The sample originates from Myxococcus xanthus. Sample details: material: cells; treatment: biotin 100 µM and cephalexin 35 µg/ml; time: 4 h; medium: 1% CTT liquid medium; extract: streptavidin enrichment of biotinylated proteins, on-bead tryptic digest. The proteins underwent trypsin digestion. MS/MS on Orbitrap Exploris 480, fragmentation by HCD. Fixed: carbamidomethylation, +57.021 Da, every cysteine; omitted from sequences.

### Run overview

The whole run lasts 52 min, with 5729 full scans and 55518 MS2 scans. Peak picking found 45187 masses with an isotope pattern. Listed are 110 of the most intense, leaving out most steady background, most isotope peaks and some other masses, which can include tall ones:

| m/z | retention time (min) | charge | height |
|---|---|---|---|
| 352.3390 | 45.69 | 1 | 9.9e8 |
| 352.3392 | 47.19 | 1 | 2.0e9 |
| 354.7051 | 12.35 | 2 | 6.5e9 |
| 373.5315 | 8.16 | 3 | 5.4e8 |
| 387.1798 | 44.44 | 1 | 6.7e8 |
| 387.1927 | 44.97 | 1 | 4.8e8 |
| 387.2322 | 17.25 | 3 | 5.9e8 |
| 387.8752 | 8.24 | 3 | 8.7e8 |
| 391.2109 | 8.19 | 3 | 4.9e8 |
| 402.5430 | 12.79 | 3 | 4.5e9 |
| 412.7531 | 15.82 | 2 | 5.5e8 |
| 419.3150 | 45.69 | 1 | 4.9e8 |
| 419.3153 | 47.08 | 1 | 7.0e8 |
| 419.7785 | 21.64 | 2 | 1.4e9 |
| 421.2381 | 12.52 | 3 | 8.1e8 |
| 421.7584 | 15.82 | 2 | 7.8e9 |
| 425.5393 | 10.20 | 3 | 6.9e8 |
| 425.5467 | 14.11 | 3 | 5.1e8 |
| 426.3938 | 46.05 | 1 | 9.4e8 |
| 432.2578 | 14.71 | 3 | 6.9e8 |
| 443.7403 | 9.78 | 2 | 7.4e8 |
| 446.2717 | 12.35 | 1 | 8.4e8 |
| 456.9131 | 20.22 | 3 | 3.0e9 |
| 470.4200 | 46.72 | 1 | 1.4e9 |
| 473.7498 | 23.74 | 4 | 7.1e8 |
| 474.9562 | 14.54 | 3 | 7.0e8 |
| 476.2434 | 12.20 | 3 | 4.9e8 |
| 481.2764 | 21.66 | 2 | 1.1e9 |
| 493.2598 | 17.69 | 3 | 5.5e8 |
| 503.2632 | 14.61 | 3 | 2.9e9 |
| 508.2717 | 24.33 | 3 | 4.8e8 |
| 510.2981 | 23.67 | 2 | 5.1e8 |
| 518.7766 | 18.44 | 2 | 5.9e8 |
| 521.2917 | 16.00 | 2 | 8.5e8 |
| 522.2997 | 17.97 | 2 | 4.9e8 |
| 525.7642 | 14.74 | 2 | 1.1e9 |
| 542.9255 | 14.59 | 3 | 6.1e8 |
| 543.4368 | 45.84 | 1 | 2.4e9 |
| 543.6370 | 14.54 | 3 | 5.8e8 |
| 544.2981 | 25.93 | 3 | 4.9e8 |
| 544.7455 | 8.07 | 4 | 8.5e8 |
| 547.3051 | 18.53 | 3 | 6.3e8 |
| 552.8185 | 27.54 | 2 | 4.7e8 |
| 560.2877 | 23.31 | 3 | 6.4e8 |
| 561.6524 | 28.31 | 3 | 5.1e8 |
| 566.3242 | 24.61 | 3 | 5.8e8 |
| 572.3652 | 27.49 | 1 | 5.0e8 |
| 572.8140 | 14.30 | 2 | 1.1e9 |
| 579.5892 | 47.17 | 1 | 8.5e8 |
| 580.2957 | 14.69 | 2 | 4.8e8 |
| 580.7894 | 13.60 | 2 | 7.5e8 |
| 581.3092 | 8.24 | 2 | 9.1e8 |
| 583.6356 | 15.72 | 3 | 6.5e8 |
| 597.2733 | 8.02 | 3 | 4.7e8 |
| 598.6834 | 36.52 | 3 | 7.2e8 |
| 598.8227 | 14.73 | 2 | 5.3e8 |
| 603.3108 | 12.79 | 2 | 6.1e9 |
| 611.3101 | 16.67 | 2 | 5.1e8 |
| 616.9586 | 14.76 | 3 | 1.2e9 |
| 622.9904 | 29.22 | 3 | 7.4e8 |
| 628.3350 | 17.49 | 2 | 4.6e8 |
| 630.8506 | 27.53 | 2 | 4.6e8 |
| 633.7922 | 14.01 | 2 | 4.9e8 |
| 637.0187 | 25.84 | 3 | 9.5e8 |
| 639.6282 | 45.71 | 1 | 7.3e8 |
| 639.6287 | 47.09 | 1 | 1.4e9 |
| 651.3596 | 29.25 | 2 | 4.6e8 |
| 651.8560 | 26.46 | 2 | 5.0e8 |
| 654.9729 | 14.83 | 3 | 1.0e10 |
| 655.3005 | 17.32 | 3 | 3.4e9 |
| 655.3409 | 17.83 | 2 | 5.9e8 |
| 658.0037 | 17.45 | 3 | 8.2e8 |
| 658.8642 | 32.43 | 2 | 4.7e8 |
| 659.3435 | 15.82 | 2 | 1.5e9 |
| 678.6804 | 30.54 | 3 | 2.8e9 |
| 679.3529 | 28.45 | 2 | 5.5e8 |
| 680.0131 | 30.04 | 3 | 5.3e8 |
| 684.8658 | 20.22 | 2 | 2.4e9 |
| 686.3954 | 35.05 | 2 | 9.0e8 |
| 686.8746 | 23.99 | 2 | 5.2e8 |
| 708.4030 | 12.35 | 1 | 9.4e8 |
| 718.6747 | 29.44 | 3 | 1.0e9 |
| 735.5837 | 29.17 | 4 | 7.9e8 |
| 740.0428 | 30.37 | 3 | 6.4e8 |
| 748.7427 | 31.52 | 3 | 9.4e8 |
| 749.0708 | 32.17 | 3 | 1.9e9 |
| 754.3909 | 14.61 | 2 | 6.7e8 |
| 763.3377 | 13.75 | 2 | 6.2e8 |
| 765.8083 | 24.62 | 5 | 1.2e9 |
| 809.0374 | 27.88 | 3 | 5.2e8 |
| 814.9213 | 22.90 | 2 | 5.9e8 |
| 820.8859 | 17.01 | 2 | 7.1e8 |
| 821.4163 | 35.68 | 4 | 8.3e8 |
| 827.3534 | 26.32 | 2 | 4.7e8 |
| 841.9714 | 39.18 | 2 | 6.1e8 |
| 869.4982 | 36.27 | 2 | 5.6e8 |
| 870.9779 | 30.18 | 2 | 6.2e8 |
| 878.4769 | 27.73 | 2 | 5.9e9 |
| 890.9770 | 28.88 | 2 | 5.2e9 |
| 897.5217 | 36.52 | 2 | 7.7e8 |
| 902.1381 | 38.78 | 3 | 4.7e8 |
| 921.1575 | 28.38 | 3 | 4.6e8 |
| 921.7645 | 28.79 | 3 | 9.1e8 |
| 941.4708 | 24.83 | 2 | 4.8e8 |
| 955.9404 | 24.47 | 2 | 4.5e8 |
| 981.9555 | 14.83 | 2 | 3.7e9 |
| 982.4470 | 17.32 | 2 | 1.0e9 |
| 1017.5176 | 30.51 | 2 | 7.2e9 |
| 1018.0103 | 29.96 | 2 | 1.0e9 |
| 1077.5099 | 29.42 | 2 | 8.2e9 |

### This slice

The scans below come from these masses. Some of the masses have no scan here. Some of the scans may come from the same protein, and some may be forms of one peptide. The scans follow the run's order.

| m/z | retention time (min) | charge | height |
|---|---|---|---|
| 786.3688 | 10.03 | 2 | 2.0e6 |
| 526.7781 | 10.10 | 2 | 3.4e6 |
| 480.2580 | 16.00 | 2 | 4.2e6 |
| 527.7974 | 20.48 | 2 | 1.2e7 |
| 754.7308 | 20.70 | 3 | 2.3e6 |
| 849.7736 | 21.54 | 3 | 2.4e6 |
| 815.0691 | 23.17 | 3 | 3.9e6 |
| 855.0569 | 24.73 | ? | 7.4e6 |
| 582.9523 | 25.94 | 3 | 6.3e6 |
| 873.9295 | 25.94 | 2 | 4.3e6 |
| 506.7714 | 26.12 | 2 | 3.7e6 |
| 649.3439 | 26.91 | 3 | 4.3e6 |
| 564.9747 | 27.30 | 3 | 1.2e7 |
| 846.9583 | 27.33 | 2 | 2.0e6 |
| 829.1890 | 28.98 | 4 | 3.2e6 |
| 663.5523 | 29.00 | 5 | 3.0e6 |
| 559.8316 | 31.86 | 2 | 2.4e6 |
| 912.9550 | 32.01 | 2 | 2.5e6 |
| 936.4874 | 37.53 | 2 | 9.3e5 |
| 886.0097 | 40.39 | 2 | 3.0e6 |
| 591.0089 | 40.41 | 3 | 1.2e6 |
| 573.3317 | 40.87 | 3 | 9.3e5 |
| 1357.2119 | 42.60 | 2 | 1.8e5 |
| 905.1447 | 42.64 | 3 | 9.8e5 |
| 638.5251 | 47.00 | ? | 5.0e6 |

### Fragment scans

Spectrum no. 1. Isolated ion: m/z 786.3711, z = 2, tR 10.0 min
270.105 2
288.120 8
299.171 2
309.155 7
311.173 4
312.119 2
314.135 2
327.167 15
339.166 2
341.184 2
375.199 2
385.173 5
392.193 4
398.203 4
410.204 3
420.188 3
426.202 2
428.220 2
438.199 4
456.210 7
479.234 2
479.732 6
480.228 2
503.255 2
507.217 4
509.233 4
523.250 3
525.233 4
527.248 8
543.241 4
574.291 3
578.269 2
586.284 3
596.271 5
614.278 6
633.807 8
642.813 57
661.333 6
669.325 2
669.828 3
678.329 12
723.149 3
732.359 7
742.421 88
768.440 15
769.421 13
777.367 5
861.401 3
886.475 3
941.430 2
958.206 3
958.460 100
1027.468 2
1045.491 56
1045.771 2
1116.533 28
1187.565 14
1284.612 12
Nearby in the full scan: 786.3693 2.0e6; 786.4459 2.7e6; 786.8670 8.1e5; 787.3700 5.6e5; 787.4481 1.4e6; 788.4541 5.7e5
Marked peaks:
375.199  y3+
503.255  y4+
574.291  y5+
661.333  y6+
732.359  y7+
861.401  y8+
958.460  y9+
479.732  y9++
1045.491  y10+
523.250  y10++
1116.533  y11+
1187.565  y12+
1284.612  y13+
642.813  y13++
678.329  y14++
288.120  b3+
385.173  b4+
456.210  b5+
527.248  b6+
614.278  b7+
941.430  y9-NH3+
1027.468  y10-H2O+
633.807  y13-H2O++
669.325  y14-H2O++
669.828  y14-NH3++
270.105  b3-H2O+
438.199  b5-H2O+
509.233  b6-H2O+
596.271  b7-H2O+
586.284  a7+
777.367  precursor-H2O++
311.173  internal APAA
314.135  internal SPE
327.167  internal PAAS
Ranking:
* TDAPAASPEASAQAER | confident

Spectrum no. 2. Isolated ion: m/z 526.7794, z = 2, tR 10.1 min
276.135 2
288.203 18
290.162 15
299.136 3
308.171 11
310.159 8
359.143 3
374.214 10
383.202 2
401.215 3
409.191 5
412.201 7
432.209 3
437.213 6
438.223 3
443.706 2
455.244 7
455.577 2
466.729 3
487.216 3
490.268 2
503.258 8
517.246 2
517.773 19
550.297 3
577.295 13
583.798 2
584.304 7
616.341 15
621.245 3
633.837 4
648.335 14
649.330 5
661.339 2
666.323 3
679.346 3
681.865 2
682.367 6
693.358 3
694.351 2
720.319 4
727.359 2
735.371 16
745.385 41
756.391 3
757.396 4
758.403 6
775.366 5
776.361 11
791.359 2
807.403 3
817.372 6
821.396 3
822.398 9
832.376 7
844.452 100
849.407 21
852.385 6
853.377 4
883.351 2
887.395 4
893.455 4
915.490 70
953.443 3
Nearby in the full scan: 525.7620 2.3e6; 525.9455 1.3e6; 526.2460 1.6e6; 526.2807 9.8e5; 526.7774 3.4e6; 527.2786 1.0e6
Marked peaks:
374.214  y3+
503.258  y4+
616.341  y5+
745.385  y6+
844.452  y7+
915.490  y8+
308.171  b3+
437.213  b4+
550.297  b5+
679.346  b6+
807.403  b7+
290.162  b3-H2O+
661.339  b6-H2O+
517.773  precursor-H2O++
Ranking:
* HAVELEQAR | confident

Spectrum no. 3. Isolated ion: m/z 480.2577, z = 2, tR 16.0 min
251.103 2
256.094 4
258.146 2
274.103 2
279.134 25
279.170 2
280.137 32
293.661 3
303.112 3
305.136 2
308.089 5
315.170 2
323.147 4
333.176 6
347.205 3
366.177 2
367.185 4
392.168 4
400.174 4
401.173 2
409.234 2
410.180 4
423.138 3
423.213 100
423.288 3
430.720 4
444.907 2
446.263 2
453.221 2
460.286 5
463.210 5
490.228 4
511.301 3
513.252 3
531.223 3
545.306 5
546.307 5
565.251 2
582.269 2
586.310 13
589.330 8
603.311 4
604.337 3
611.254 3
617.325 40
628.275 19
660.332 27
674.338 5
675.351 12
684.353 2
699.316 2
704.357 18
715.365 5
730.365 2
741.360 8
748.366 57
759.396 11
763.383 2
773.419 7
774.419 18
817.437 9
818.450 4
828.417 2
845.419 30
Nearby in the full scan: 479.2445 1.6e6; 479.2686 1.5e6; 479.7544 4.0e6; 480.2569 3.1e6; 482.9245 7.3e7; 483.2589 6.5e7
Marked peaks:
333.176  y3+
446.263  y4+
617.325  y6+
748.366  y7+
845.419  y8+
423.213  y8++
513.252  b5+
741.360  b7+
315.170  y3-H2O+
366.177  y7-NH3++
303.112  internal MGN
628.275  internal PMGNLD
Ranking:
* LPMGNLDAK at M+1 | fairly confident

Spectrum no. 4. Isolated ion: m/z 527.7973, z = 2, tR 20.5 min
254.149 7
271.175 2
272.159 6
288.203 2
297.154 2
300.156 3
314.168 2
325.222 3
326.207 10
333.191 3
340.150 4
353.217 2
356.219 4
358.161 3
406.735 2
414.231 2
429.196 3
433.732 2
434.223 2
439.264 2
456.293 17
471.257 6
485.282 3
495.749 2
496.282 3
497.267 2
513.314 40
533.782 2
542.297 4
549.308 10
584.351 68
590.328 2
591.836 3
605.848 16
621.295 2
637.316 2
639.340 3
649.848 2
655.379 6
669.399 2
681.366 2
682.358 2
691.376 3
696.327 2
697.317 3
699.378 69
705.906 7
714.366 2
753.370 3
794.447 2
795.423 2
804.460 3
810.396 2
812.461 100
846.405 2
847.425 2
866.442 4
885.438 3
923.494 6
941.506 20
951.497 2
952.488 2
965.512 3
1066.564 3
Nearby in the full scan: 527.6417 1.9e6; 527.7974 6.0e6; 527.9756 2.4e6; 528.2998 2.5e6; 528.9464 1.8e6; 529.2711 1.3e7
Marked peaks:
288.203  y2+
456.293  y4+
513.314  y5+
584.351  y6+
699.378  y7+
812.461  y8+
406.735  y8++
941.506  y9+
471.257  y9++
356.219  b3+
271.175  y2-NH3+
439.264  y4-NH3+
496.282  y5-NH3+
681.366  y7-H2O+
682.358  y7-NH3+
794.447  y8-H2O+
923.494  y9-H2O+
297.154  internal AGPA
300.156  internal LDA
340.150  internal ELD-H2O
358.161  internal ELD
429.196  internal ELDA
Ranking:
* LELDAGPALR | confident

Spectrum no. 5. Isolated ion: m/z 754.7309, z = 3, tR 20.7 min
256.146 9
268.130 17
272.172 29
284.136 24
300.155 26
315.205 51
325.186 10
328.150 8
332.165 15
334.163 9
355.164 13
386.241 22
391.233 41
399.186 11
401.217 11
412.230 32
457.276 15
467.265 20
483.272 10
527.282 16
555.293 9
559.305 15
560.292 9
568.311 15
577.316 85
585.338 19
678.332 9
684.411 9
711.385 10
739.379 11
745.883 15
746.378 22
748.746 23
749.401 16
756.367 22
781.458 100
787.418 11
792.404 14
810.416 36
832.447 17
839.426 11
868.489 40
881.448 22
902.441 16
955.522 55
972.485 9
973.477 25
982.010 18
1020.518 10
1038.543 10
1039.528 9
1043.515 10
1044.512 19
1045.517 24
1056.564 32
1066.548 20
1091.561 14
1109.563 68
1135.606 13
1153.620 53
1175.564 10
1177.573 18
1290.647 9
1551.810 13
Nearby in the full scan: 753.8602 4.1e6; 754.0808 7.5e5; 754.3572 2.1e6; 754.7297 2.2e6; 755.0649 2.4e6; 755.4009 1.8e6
Marked peaks:
315.205  y3+
386.241  y4+
457.276  y5+
585.338  y6+
684.411  y7+
781.458  y8+
391.233  y8++
868.489  y9+
955.522  y10+
1056.564  y11+
1153.620  y12+
577.316  y12++
1551.810  y16+
982.010  y19++
300.155  b3+
711.385  b6+
1038.543  b9+
1109.563  b10+
555.293  b10++
839.426  b16++
568.311  y6-NH3+
1039.528  y11-NH3+
1135.606  y12-H2O+
1066.548  y21-NH3++
1020.518  b9-H2O+
1091.561  b10-H2O+
1290.647  b12-NH3+
325.186  internal PVQ
328.150  internal PET
399.186  internal PETA
467.265  internal PVQAA
483.272  internal APWK
739.379  internal PWKPET
Ranking:
* LDAPWKPETAPTSSPVQAAPAK | confident

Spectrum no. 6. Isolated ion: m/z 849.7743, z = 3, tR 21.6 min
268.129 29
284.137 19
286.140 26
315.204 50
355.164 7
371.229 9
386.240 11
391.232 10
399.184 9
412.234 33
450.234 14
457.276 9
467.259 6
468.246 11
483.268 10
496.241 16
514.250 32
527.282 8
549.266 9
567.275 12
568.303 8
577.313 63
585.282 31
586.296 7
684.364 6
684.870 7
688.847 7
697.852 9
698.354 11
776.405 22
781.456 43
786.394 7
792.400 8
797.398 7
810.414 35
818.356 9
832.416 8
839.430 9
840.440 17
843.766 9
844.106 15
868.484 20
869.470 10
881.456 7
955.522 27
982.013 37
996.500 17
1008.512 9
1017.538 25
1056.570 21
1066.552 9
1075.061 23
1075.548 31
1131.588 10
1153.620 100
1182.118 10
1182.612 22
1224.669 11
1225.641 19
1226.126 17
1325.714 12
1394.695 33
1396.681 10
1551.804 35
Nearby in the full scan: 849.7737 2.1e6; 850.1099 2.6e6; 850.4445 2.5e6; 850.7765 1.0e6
Compared with scan 5, the neutral mass is about 285.13 Da heavier. Shared peaks include that scan's y8+, y8++, y9+, y10+, y11+, y12+, y12++ and y16+. Shifted by that mass, divided by the ion's charge: scan 5's b3+ to 585.282 (b6+ here), b10+ to 1394.695 (b13+ here), b10++ to 697.852 (b13++ here).
Marked peaks:
315.204  y3+
386.240  y4+
457.276  y5+
781.456  y8+
391.232  y8++
868.484  y9+
955.522  y10+
1056.570  y11+
1153.620  y12+
577.313  y12++
1224.669  y13+
1325.714  y14+
1551.804  y16+
776.405  y16++
1017.538  y20++
1075.061  y21++
1131.588  y22++
1182.118  y23++
1225.641  y24++
286.140  b3+
514.250  b5+
585.282  b6+
1394.695  b13+
697.852  b13++
568.303  y6-NH3+
268.129  b3-H2O+
496.241  b5-H2O+
567.275  b6-H2O+
1075.548  b10-H2O+
688.847  b13-H2O++
843.766  precursor-H2O+++
844.106  precursor-NH3+++
284.137  internal PW
412.234  internal PWK
467.259  internal PVQAA
483.268  internal APWK
698.354  b13++ 13C
1182.612  y23++ 13C
Ranking:
* PSTLDAPWKPETAPTSSPVQAAPAK | confident

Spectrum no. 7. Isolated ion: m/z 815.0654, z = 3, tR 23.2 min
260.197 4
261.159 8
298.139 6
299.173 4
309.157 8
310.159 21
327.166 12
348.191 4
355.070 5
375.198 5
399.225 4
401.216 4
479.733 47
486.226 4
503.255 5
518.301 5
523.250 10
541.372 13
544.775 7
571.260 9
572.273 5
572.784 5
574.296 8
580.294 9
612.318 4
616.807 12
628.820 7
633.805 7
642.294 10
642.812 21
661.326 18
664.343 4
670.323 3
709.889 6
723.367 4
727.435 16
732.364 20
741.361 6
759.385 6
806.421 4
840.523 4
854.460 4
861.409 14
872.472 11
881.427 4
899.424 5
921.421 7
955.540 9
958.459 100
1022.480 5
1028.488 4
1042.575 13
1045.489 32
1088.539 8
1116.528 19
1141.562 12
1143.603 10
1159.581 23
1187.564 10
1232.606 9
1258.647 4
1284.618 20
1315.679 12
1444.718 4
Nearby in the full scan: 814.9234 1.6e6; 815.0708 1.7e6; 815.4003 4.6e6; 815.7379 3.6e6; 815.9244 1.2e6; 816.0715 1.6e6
Compared with scan 1, the neutral mass is about 871.45 Da heavier. Shared peaks include that scan's y9+, y9++, y10+, y10++, y11+, y12+, y13+ and y13++. Moved by the same mass: scan 1's b3+ to 1159.581 (b9+ here).
Marked peaks:
375.198  y3+
503.255  y4+
574.296  y5+
661.326  y6+
732.364  y7+
861.409  y8+
958.459  y9+
479.733  y9++
1045.489  y10+
523.250  y10++
1116.528  y11+
1187.564  y12+
1284.618  y13+
642.812  y13++
261.159  b2+
348.191  b3+
518.301  b5+
872.472  b6+
1088.539  b8+
544.775  b8++
1159.581  b9+
580.294  b9++
628.820  b10++
664.343  b11++
486.226  y4-NH3+
633.805  y13-H2O++
401.216  b4-H2O+
854.460  b6-H2O+
1141.562  b9-H2O+
298.139  internal PEA
327.166  internal PAAS
612.318  internal SAVK[Biotin]
642.294  internal K[Biotin]TDA
670.323  internal VK[Biotin]TD
Ranking:
* IFSAVK[Biotin]TDAPAASPEASAQAER | fairly confident

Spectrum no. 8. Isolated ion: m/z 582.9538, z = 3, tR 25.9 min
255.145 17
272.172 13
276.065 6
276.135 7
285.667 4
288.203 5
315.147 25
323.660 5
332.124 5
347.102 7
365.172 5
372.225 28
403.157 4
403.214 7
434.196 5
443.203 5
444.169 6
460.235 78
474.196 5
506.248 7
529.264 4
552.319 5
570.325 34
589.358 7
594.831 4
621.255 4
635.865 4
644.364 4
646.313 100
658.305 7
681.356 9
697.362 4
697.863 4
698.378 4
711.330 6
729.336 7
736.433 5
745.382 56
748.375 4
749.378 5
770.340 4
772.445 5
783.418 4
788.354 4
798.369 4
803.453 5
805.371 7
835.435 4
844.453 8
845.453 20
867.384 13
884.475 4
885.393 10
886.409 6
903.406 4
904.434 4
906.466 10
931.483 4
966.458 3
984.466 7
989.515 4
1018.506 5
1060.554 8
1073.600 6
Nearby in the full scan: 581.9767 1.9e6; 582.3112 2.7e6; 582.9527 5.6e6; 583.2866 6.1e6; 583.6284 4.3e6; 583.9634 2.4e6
Marked peaks:
272.172  y2+
403.214  y3+
460.235  y4+
646.313  y5+
323.660  y5++
745.382  y6+
844.453  y7+
931.483  y8+
1018.506  y9+
529.264  b5+
658.305  b6+
729.336  b7+
903.406  b9+
255.145  y2-NH3+
443.203  y4-NH3+
315.147  y5-NH3++
711.330  b7-H2O+
798.369  b8-H2O+
885.393  b9-H2O+
984.466  b10-H2O+
Ranking:
* TIAQDEASSVVWGMPR | confident
Likely also present: CDALVKADADVLESIK, charge 3, m/z 582.97; its peaks: b2+ 276.065, b3+ 347.102, y5+ 589.358, y7+ 803.453, y9+ 989.515, y10+ 1060.554

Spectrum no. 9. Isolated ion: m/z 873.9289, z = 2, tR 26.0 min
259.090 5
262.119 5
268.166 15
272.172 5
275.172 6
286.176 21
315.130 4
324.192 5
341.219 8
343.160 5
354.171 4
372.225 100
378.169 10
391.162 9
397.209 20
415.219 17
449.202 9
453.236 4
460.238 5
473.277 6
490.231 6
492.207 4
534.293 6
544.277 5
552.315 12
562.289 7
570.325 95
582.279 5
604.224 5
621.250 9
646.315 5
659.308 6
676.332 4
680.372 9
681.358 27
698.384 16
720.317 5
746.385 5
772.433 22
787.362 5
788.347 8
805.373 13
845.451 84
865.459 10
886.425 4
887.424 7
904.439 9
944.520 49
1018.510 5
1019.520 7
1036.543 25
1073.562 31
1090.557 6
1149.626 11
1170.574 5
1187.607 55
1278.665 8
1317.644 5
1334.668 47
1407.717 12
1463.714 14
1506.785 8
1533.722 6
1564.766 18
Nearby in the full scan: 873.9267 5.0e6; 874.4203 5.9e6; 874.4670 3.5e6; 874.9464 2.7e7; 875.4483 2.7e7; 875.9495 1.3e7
The same neutral mass as scan 8, at another charge and at about the same time. Recurring here: scan 8's y2+, y4+, y5+ and y9+.
Marked peaks:
272.172  y2+
460.238  y4+
646.315  y5+
1018.510  y9+
286.176  b3+
268.166  b3-H2O+
397.209  b4-NH3+
Ranking:
* TIAQDEASSVVWGMPR | fairly confident

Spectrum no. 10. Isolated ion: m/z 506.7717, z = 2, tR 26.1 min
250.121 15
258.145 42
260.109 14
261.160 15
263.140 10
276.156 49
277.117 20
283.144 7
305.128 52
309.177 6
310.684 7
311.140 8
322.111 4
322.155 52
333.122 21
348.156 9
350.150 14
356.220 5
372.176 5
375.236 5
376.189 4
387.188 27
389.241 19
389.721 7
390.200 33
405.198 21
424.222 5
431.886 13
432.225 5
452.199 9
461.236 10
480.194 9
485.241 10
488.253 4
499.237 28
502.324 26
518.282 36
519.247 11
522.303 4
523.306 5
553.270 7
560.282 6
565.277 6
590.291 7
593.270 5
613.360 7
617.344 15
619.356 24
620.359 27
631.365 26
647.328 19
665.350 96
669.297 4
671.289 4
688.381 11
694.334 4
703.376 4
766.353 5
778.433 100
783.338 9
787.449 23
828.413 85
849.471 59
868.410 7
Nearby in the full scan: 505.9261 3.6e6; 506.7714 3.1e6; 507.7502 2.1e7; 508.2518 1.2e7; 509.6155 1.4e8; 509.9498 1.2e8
Marked peaks:
276.156  y2+
389.241  y3+
502.324  y4+
631.365  y5+
778.433  y6+
389.721  y6++
849.471  y7+
258.145  y2-H2O+
613.360  y5-H2O+
348.156  internal AFE
356.220  internal ELL
390.200  internal FEL
Ranking:
* YAFELLEK | confident
Likely also present: WYFLEEK, charge 2, m/z 507.75; its peaks: b2+ 350.150, y3+ 405.198, y4+ 518.282, y5+ 665.350, y6+ 828.413

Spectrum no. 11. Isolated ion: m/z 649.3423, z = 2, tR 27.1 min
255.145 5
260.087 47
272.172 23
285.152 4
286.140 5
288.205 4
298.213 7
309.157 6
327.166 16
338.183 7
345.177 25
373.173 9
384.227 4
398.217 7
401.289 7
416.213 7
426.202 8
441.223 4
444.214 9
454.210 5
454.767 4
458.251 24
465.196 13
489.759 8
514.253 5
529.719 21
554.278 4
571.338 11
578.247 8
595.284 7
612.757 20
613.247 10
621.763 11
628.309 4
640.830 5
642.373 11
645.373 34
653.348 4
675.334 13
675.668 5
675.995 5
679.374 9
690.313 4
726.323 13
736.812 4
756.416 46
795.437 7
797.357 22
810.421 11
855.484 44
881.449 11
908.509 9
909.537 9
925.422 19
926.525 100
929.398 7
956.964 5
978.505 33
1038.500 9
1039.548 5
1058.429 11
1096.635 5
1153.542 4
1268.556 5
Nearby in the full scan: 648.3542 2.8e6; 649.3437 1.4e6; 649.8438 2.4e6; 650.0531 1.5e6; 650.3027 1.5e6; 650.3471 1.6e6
Marked peaks: no assignments
Ranking: unknown
Some peaks fit a peptide that may have been co-isolated: SDGIAVNAIWPR, charge 2, m/z 649.85; its peaks: b3+ 260.087, y2+ 272.172, b4+ 373.173, y3+ 458.251, y4+ 571.338, y5+ 642.373, y6+ 756.416, y7+ 855.484, y8+ 926.525

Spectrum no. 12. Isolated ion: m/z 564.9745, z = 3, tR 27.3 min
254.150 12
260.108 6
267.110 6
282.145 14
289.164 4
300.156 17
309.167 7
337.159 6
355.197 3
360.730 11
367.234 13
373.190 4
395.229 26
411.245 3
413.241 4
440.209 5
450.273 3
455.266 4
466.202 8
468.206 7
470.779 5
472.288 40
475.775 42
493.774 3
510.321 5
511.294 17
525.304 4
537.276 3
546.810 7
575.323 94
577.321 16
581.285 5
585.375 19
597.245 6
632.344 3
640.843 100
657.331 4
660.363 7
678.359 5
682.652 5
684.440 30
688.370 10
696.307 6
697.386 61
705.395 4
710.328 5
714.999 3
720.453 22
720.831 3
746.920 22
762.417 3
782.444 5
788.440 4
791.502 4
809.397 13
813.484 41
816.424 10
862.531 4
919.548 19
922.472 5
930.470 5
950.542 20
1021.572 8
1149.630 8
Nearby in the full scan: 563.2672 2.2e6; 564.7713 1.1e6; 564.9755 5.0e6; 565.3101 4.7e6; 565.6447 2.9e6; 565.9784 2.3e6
Marked peaks:
472.288  y4+
585.375  y5+
684.440  y6+
813.484  y7+
950.542  y8+
475.775  y8++
1021.572  y9+
511.294  y9++
546.810  y10++
1149.630  y11+
575.323  y11++
640.843  y12++
697.386  y13++
746.920  y14++
782.444  y15++
300.156  b3+
413.241  b4+
455.266  y4-NH3+
282.145  b3-H2O+
395.229  b4-H2O+
260.108  internal MGA
267.110  internal HE
337.159  internal GAAH
373.190  internal LMGA
Ranking:
* EAVLMGAAHEVLPLSR | confident

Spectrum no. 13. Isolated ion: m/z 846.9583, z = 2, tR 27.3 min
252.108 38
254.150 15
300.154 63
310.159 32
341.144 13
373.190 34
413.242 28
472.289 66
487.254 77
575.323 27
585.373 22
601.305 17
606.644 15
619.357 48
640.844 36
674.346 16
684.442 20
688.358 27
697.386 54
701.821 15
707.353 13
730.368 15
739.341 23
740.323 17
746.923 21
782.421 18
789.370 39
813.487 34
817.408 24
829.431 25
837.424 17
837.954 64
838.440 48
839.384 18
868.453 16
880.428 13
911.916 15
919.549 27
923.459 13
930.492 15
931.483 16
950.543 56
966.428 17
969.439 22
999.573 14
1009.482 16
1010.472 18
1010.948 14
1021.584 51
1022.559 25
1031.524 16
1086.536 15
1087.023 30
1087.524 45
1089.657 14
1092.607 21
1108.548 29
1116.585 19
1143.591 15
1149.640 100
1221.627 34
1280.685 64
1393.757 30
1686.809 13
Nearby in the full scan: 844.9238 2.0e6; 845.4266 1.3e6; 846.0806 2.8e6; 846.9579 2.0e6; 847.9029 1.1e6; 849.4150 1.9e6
The same neutral mass as scan 12, at another charge and at about the same time. Shared peaks include scan 12's y7+, y8+, y9+, y11+, y11++, y12++, y13++ and y14++.
Marked peaks:
472.289  y4+
585.373  y5+
684.442  y6+
813.487  y7+
950.543  y8+
1021.584  y9+
1092.607  y10+
1149.640  y11+
575.323  y11++
1280.685  y12+
640.844  y12++
1393.757  y13+
697.386  y13++
746.923  y14++
300.154  b3+
413.242  b4+
601.305  b6+
880.428  b9+
1009.482  b10+
1108.548  b11+
1221.627  b12+
837.954  precursor-H2O++
838.440  precursor-NH3++
373.190  internal LMGA
Ranking:
* EAVLMGAAHEVLPLSR | confident

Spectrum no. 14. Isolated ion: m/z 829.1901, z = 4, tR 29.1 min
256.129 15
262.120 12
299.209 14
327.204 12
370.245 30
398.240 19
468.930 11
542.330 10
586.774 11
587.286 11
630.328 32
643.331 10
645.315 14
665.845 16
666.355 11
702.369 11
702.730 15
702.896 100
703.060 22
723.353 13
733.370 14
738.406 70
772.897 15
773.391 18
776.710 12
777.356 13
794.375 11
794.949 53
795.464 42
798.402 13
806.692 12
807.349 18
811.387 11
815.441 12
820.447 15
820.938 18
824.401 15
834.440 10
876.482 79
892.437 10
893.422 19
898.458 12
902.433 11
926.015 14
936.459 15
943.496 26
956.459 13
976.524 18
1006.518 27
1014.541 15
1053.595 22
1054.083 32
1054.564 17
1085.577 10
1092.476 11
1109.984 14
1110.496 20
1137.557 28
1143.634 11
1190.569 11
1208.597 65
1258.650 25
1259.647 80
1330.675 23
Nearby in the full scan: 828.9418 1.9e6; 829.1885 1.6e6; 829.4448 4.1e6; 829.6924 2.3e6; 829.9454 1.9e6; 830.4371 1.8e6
Marked peaks:
702.896  y13++
468.930  y13+++
738.406  y14++
794.949  y15++
876.482  y16++
926.015  y17++
976.524  y18++
1053.595  y20++
702.730  y20+++
794.375  b7+
893.422  b8+
1006.518  b9+
1137.557  b10+
1208.597  b11+
1190.569  b11-H2O+
723.353  b14-H2O++
772.897  b15-H2O++
256.129  internal PGT
703.060  y20+++ 13C
Ranking:
* VLEAEHDVLMAPGTVYIAPSGSHLLVRPEGR | fairly confident
Likely also present: GLGVAPESLVGVCLER, charge 2, m/z 828.44; its peaks: b4+ 327.204, b5+ 398.240, y6+ 733.370, y11+ 1258.650

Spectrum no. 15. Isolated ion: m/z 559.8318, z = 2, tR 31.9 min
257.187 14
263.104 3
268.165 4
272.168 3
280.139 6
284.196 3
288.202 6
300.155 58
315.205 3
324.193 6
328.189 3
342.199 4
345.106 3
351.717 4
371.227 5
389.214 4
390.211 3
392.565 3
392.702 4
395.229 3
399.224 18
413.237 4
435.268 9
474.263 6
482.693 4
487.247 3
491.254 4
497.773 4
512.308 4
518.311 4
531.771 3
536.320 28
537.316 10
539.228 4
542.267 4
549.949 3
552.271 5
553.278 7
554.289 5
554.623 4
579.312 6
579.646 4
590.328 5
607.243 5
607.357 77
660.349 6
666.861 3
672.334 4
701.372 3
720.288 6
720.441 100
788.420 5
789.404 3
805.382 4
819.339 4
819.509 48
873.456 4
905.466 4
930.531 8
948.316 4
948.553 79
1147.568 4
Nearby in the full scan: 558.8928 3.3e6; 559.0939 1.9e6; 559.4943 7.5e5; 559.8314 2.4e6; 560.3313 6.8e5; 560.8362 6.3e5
Marked peaks:
288.202  y2+
435.268  y3+
536.320  y4+
607.357  y5+
720.441  y6+
819.509  y7+
948.553  y8+
300.155  b3+
399.224  b4+
512.308  b5+
518.311  y4-H2O+
590.328  y5-NH3+
351.717  y6-H2O++
371.227  a4+
284.196  internal VLA
328.189  internal VEV
413.237  internal EVLA
Ranking:
* AVEVLATFLR | confident

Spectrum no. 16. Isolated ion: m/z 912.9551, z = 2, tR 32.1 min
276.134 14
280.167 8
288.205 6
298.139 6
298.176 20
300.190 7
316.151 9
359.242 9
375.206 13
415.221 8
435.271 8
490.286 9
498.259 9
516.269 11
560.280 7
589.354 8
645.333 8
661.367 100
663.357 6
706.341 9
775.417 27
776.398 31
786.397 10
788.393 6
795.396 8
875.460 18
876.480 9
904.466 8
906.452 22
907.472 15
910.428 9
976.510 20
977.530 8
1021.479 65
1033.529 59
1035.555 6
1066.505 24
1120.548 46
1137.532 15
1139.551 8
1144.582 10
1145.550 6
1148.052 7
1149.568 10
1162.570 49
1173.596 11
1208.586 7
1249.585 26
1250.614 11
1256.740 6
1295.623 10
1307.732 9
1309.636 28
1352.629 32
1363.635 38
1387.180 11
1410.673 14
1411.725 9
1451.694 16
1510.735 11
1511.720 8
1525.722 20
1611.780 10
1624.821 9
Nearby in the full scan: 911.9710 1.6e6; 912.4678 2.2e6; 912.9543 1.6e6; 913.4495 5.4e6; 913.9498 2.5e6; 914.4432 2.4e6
Marked peaks:
288.205  y2+
435.271  y3+
661.367  y5+
776.398  y6+
875.460  y7+
976.510  y8+
1033.529  y9+
1162.570  y10+
1309.636  y11+
1410.673  y12+
1525.722  y13+
300.190  b3+
415.221  b4+
516.269  b5+
1144.582  y10-H2O+
1145.550  y10-NH3+
498.259  b5-H2O+
645.333  b6-H2O+
298.139  internal VDT-H2O
316.151  internal VDT
Ranking:
* SIVDTFEGTVDPEFIR | confident
Likely also present: GAFVVGSAAGVDFVMGDAR, charge 2, m/z 913.45; its peaks: b3+ 276.134, y10+ 1066.505, y11+ 1137.532, y14+ 1352.629, y15+ 1451.694

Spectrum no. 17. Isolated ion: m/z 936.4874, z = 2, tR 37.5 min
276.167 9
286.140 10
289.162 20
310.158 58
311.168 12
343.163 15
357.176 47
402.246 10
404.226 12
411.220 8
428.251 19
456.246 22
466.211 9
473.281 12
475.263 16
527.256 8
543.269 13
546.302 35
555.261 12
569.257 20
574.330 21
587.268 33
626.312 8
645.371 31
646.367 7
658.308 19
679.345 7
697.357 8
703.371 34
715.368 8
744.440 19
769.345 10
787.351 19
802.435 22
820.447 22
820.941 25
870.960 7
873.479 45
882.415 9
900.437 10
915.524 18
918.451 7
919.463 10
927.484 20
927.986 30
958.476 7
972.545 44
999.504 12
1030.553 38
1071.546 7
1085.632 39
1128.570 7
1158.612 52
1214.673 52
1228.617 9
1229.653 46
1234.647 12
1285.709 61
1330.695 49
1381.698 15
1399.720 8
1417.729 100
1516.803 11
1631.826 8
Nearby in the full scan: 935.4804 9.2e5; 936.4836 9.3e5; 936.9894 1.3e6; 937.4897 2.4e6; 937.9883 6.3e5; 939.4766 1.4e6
Marked peaks:
276.167  y2+
404.226  y3+
475.263  y4+
546.302  y5+
645.371  y6+
744.440  y7+
873.479  y8+
972.545  y9+
1085.632  y10+
1214.673  y11+
1285.709  y12+
820.447  y13++
870.960  y14++
587.268  b3+
658.308  b4+
787.351  b5+
900.437  b6+
999.504  b7+
569.257  b3-H2O+
769.345  b5-H2O+
882.415  b6-H2O+
927.484  precursor-H2O++
927.986  precursor-NH3++
555.261  internal K[Biotin]AE
Ranking:
* MTK[Biotin]AELVEVVAAQTR | fairly confident

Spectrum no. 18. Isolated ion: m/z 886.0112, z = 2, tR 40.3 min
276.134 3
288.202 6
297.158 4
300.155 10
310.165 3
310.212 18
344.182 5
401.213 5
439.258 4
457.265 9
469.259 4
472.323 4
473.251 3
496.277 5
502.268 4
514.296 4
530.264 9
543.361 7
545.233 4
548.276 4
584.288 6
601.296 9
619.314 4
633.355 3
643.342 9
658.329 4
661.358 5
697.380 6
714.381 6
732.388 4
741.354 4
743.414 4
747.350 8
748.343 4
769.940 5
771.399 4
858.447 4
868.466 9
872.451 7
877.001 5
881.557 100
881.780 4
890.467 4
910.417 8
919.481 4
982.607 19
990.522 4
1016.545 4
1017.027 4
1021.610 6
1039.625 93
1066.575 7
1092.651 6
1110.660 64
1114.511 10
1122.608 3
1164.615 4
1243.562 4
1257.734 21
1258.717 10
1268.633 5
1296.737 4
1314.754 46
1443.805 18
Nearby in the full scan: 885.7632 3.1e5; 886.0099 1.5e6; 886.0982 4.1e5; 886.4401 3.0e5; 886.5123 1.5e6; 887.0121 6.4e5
Marked peaks:
288.202  y2+
472.323  y4+
543.361  y5+
881.557  y9+
982.607  y10+
1039.625  y11+
1110.660  y12+
1257.734  y13+
1314.754  y14+
1443.805  y15+
457.265  b4+
514.296  b5+
661.358  b6+
732.388  b7+
890.467  b9+
1021.610  y11-H2O+
1092.651  y12-H2O+
1296.737  y14-H2O+
769.940  y16-H2O++
310.212  b3-H2O+
439.258  b4-H2O+
496.277  b5-H2O+
643.342  b6-H2O+
714.381  b7-H2O+
771.399  b8-H2O+
872.451  b9-H2O+
877.001  precursor-H2O++
276.134  internal GFA
300.155  internal LEG
344.182  internal TLE
Ranking:
* LTLEGFAGTPAAVAALLR | confident

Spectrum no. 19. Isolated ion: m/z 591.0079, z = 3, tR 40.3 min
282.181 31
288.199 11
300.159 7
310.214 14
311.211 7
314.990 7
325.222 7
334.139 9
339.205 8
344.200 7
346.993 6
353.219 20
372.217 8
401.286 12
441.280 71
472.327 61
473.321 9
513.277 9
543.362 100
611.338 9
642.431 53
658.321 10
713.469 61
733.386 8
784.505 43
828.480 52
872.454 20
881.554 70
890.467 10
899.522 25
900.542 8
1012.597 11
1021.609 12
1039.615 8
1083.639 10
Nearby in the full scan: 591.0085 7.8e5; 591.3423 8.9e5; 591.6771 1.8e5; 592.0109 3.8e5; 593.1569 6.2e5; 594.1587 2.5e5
Same neutral mass as scan 18, at another charge and at about the same time. Recurring here: scan 18's b9+, y2+, y4+, y5+, y9+ and y11+.
Marked peaks:
288.199  y2+
401.286  y3+
472.327  y4+
543.362  y5+
642.431  y6+
713.469  y7+
784.505  y8+
881.554  y9+
441.280  y9++
1039.615  y11+
890.467  b9+
1021.609  y11-H2O+
310.214  b3-H2O+
872.454  b9-H2O+
334.139  internal EGF
339.205  internal PAAV
Ranking:
* LTLEGFAGTPAAVAALLR | confident

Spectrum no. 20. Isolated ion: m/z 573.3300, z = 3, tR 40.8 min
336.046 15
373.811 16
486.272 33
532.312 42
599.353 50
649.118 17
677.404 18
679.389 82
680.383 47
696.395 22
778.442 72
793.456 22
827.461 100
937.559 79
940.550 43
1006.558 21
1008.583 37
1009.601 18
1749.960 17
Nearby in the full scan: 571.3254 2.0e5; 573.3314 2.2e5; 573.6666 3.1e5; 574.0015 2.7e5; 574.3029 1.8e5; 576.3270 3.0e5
Marked peaks:
532.312  y5+
679.389  y6+
778.442  y7+
1006.558  y9+
486.272  b5+
599.353  b6+
827.461  b8+
940.550  b9+
Ranking:
* KSAAQILDIVFTNIGK | fairly confident

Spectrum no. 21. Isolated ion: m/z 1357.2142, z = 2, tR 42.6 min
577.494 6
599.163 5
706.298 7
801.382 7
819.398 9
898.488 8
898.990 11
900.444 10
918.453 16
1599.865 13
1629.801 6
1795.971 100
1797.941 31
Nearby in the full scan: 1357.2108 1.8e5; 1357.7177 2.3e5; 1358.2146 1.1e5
Marked peaks:
1599.865  y16+
1795.971  y18+
898.488  y18++
706.298  b7+
819.398  b8+
918.453  b9+
801.382  b8-H2O+
900.444  b9-H2O+
898.990  y18++ 13C
Ranking:
* GLFDGESLVPVGPAEVDFAGALVAVQR | tentative

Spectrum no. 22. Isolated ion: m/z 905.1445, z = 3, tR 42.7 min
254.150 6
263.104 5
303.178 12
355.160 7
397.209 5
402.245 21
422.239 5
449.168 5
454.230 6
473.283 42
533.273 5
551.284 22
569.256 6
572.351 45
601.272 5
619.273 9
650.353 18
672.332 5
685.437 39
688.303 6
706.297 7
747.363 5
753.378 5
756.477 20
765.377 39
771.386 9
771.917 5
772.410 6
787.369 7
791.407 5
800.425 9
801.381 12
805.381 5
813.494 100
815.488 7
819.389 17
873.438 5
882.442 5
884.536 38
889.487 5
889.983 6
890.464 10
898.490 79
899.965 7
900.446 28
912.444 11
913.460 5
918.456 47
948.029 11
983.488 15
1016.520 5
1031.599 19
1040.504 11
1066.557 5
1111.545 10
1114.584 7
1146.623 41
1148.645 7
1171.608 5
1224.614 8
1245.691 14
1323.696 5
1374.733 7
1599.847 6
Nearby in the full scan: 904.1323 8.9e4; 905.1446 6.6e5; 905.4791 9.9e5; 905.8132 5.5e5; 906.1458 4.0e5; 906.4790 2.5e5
Marked peaks:
303.178  y2+
402.245  y3+
473.283  y4+
572.351  y5+
685.437  y6+
756.477  y7+
813.494  y8+
884.536  y9+
1031.599  y10+
1146.623  y11+
1245.691  y12+
1374.733  y13+
771.917  y15++
1599.847  y16+
800.425  y16++
898.490  y18++
948.029  y19++
619.273  b6+
706.297  b7+
819.389  b8+
918.456  b9+
1114.584  b11+
1171.608  b12+
889.487  y18-H2O++
889.983  y18-NH3++
688.303  b7-H2O+
801.381  b8-H2O+
900.446  b9-H2O+
890.464  a9+
254.150  internal PVG
263.104  internal FD
355.160  internal GPAE
397.209  internal PAEV
422.239  internal PVGPA
449.168  internal FDGE
551.284  internal PVGPAE
Ranking:
* GLFDGESLVPVGPAEVDFAGALVAVQR | confident

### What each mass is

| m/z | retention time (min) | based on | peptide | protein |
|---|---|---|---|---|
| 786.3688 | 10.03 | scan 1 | TDAPAASPEASAQAER | WD domain G-beta repeat/PBS lyase HEAT-like repeat protein (Q1DFZ8) |
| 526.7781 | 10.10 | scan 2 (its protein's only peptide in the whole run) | HAVELEQAR | queC (rests on one peptide) |
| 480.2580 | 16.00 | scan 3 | LPMGNLDAK at M+1 | gmd |
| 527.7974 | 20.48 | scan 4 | LELDAGPALR | frzG |
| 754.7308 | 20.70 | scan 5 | LDAPWKPETAPTSSPVQAAPAK | WD domain G-beta repeat/PBS lyase HEAT-like repeat protein (Q1DFZ8) |
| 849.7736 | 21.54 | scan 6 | PSTLDAPWKPETAPTSSPVQAAPAK | WD domain G-beta repeat/PBS lyase HEAT-like repeat protein (Q1DFZ8) |
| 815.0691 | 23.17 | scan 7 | IFSAVK[Biotin]TDAPAASPEASAQAER | WD domain G-beta repeat/PBS lyase HEAT-like repeat protein (Q1DFZ8) |
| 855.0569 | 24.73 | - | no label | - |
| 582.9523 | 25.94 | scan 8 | TIAQDEASSVVWGMPR | frzG |
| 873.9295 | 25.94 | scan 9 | TIAQDEASSVVWGMPR | frzG |
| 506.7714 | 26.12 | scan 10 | YAFELLEK | WD domain G-beta repeat/PBS lyase HEAT-like repeat protein (Q1DFZ8) |
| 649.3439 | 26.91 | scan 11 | no label | - |
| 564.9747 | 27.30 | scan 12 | EAVLMGAAHEVLPLSR | frzG |
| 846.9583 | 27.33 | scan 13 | EAVLMGAAHEVLPLSR | frzG |
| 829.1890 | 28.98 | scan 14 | VLEAEHDVLMAPGTVYIAPSGSHLLVRPEGR | frzG |
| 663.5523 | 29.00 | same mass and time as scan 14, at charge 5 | VLEAEHDVLMAPGTVYIAPSGSHLLVRPEGR | frzG |
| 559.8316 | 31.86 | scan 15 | AVEVLATFLR | WD domain G-beta repeat/PBS lyase HEAT-like repeat protein (Q1DFZ8) |
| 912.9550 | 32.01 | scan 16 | SIVDTFEGTVDPEFIR | Alpha/beta hydrolase (A0AAE6FVC0) |
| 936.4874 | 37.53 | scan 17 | MTK[Biotin]AELVEVVAAQTR | HU family DNA-binding protein (A0A4Y6BKB6) |
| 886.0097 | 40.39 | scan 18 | LTLEGFAGTPAAVAALLR | WD domain G-beta repeat/PBS lyase HEAT-like repeat protein (Q1DFZ8) |
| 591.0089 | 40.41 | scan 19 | LTLEGFAGTPAAVAALLR | WD domain G-beta repeat/PBS lyase HEAT-like repeat protein (Q1DFZ8) |
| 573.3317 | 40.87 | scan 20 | KSAAQILDIVFTNIGK | HU family DNA-binding protein (A0A4Y6BKB6) |
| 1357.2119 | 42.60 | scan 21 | GLFDGESLVPVGPAEVDFAGALVAVQR (uncertain) | frzG, if the peptide is right |
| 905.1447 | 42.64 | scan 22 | GLFDGESLVPVGPAEVDFAGALVAVQR | frzG |
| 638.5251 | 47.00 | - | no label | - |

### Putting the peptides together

- Scans 1, 5, 6, 7, 10, 15, 18 and 19: 7 peptides of WD domain G-beta repeat/PBS lyase HEAT-like repeat protein (MXAN_0142, Q1DFZ8). These scans cover residues 1201-1225, 1231-1252, 1291-1308, 1381-1388 and 1456-1465 of its 2179 residues.
- Scans 4, 8, 9, 12, 13, 14 and 22: 5 peptides of Protein-glutamate methylesterase FrzG (frzG, P31758). These scans cover residues 19-45, 204-244 and 291-322 of its 334 residues. Scan 21 may belong here too.
- Scans 17 and 20: 2 peptides of HU family DNA-binding protein (BHS09_07080, A0A4Y6BKB6). These scans cover residues 1-15 and 19-34 of its 89 residues.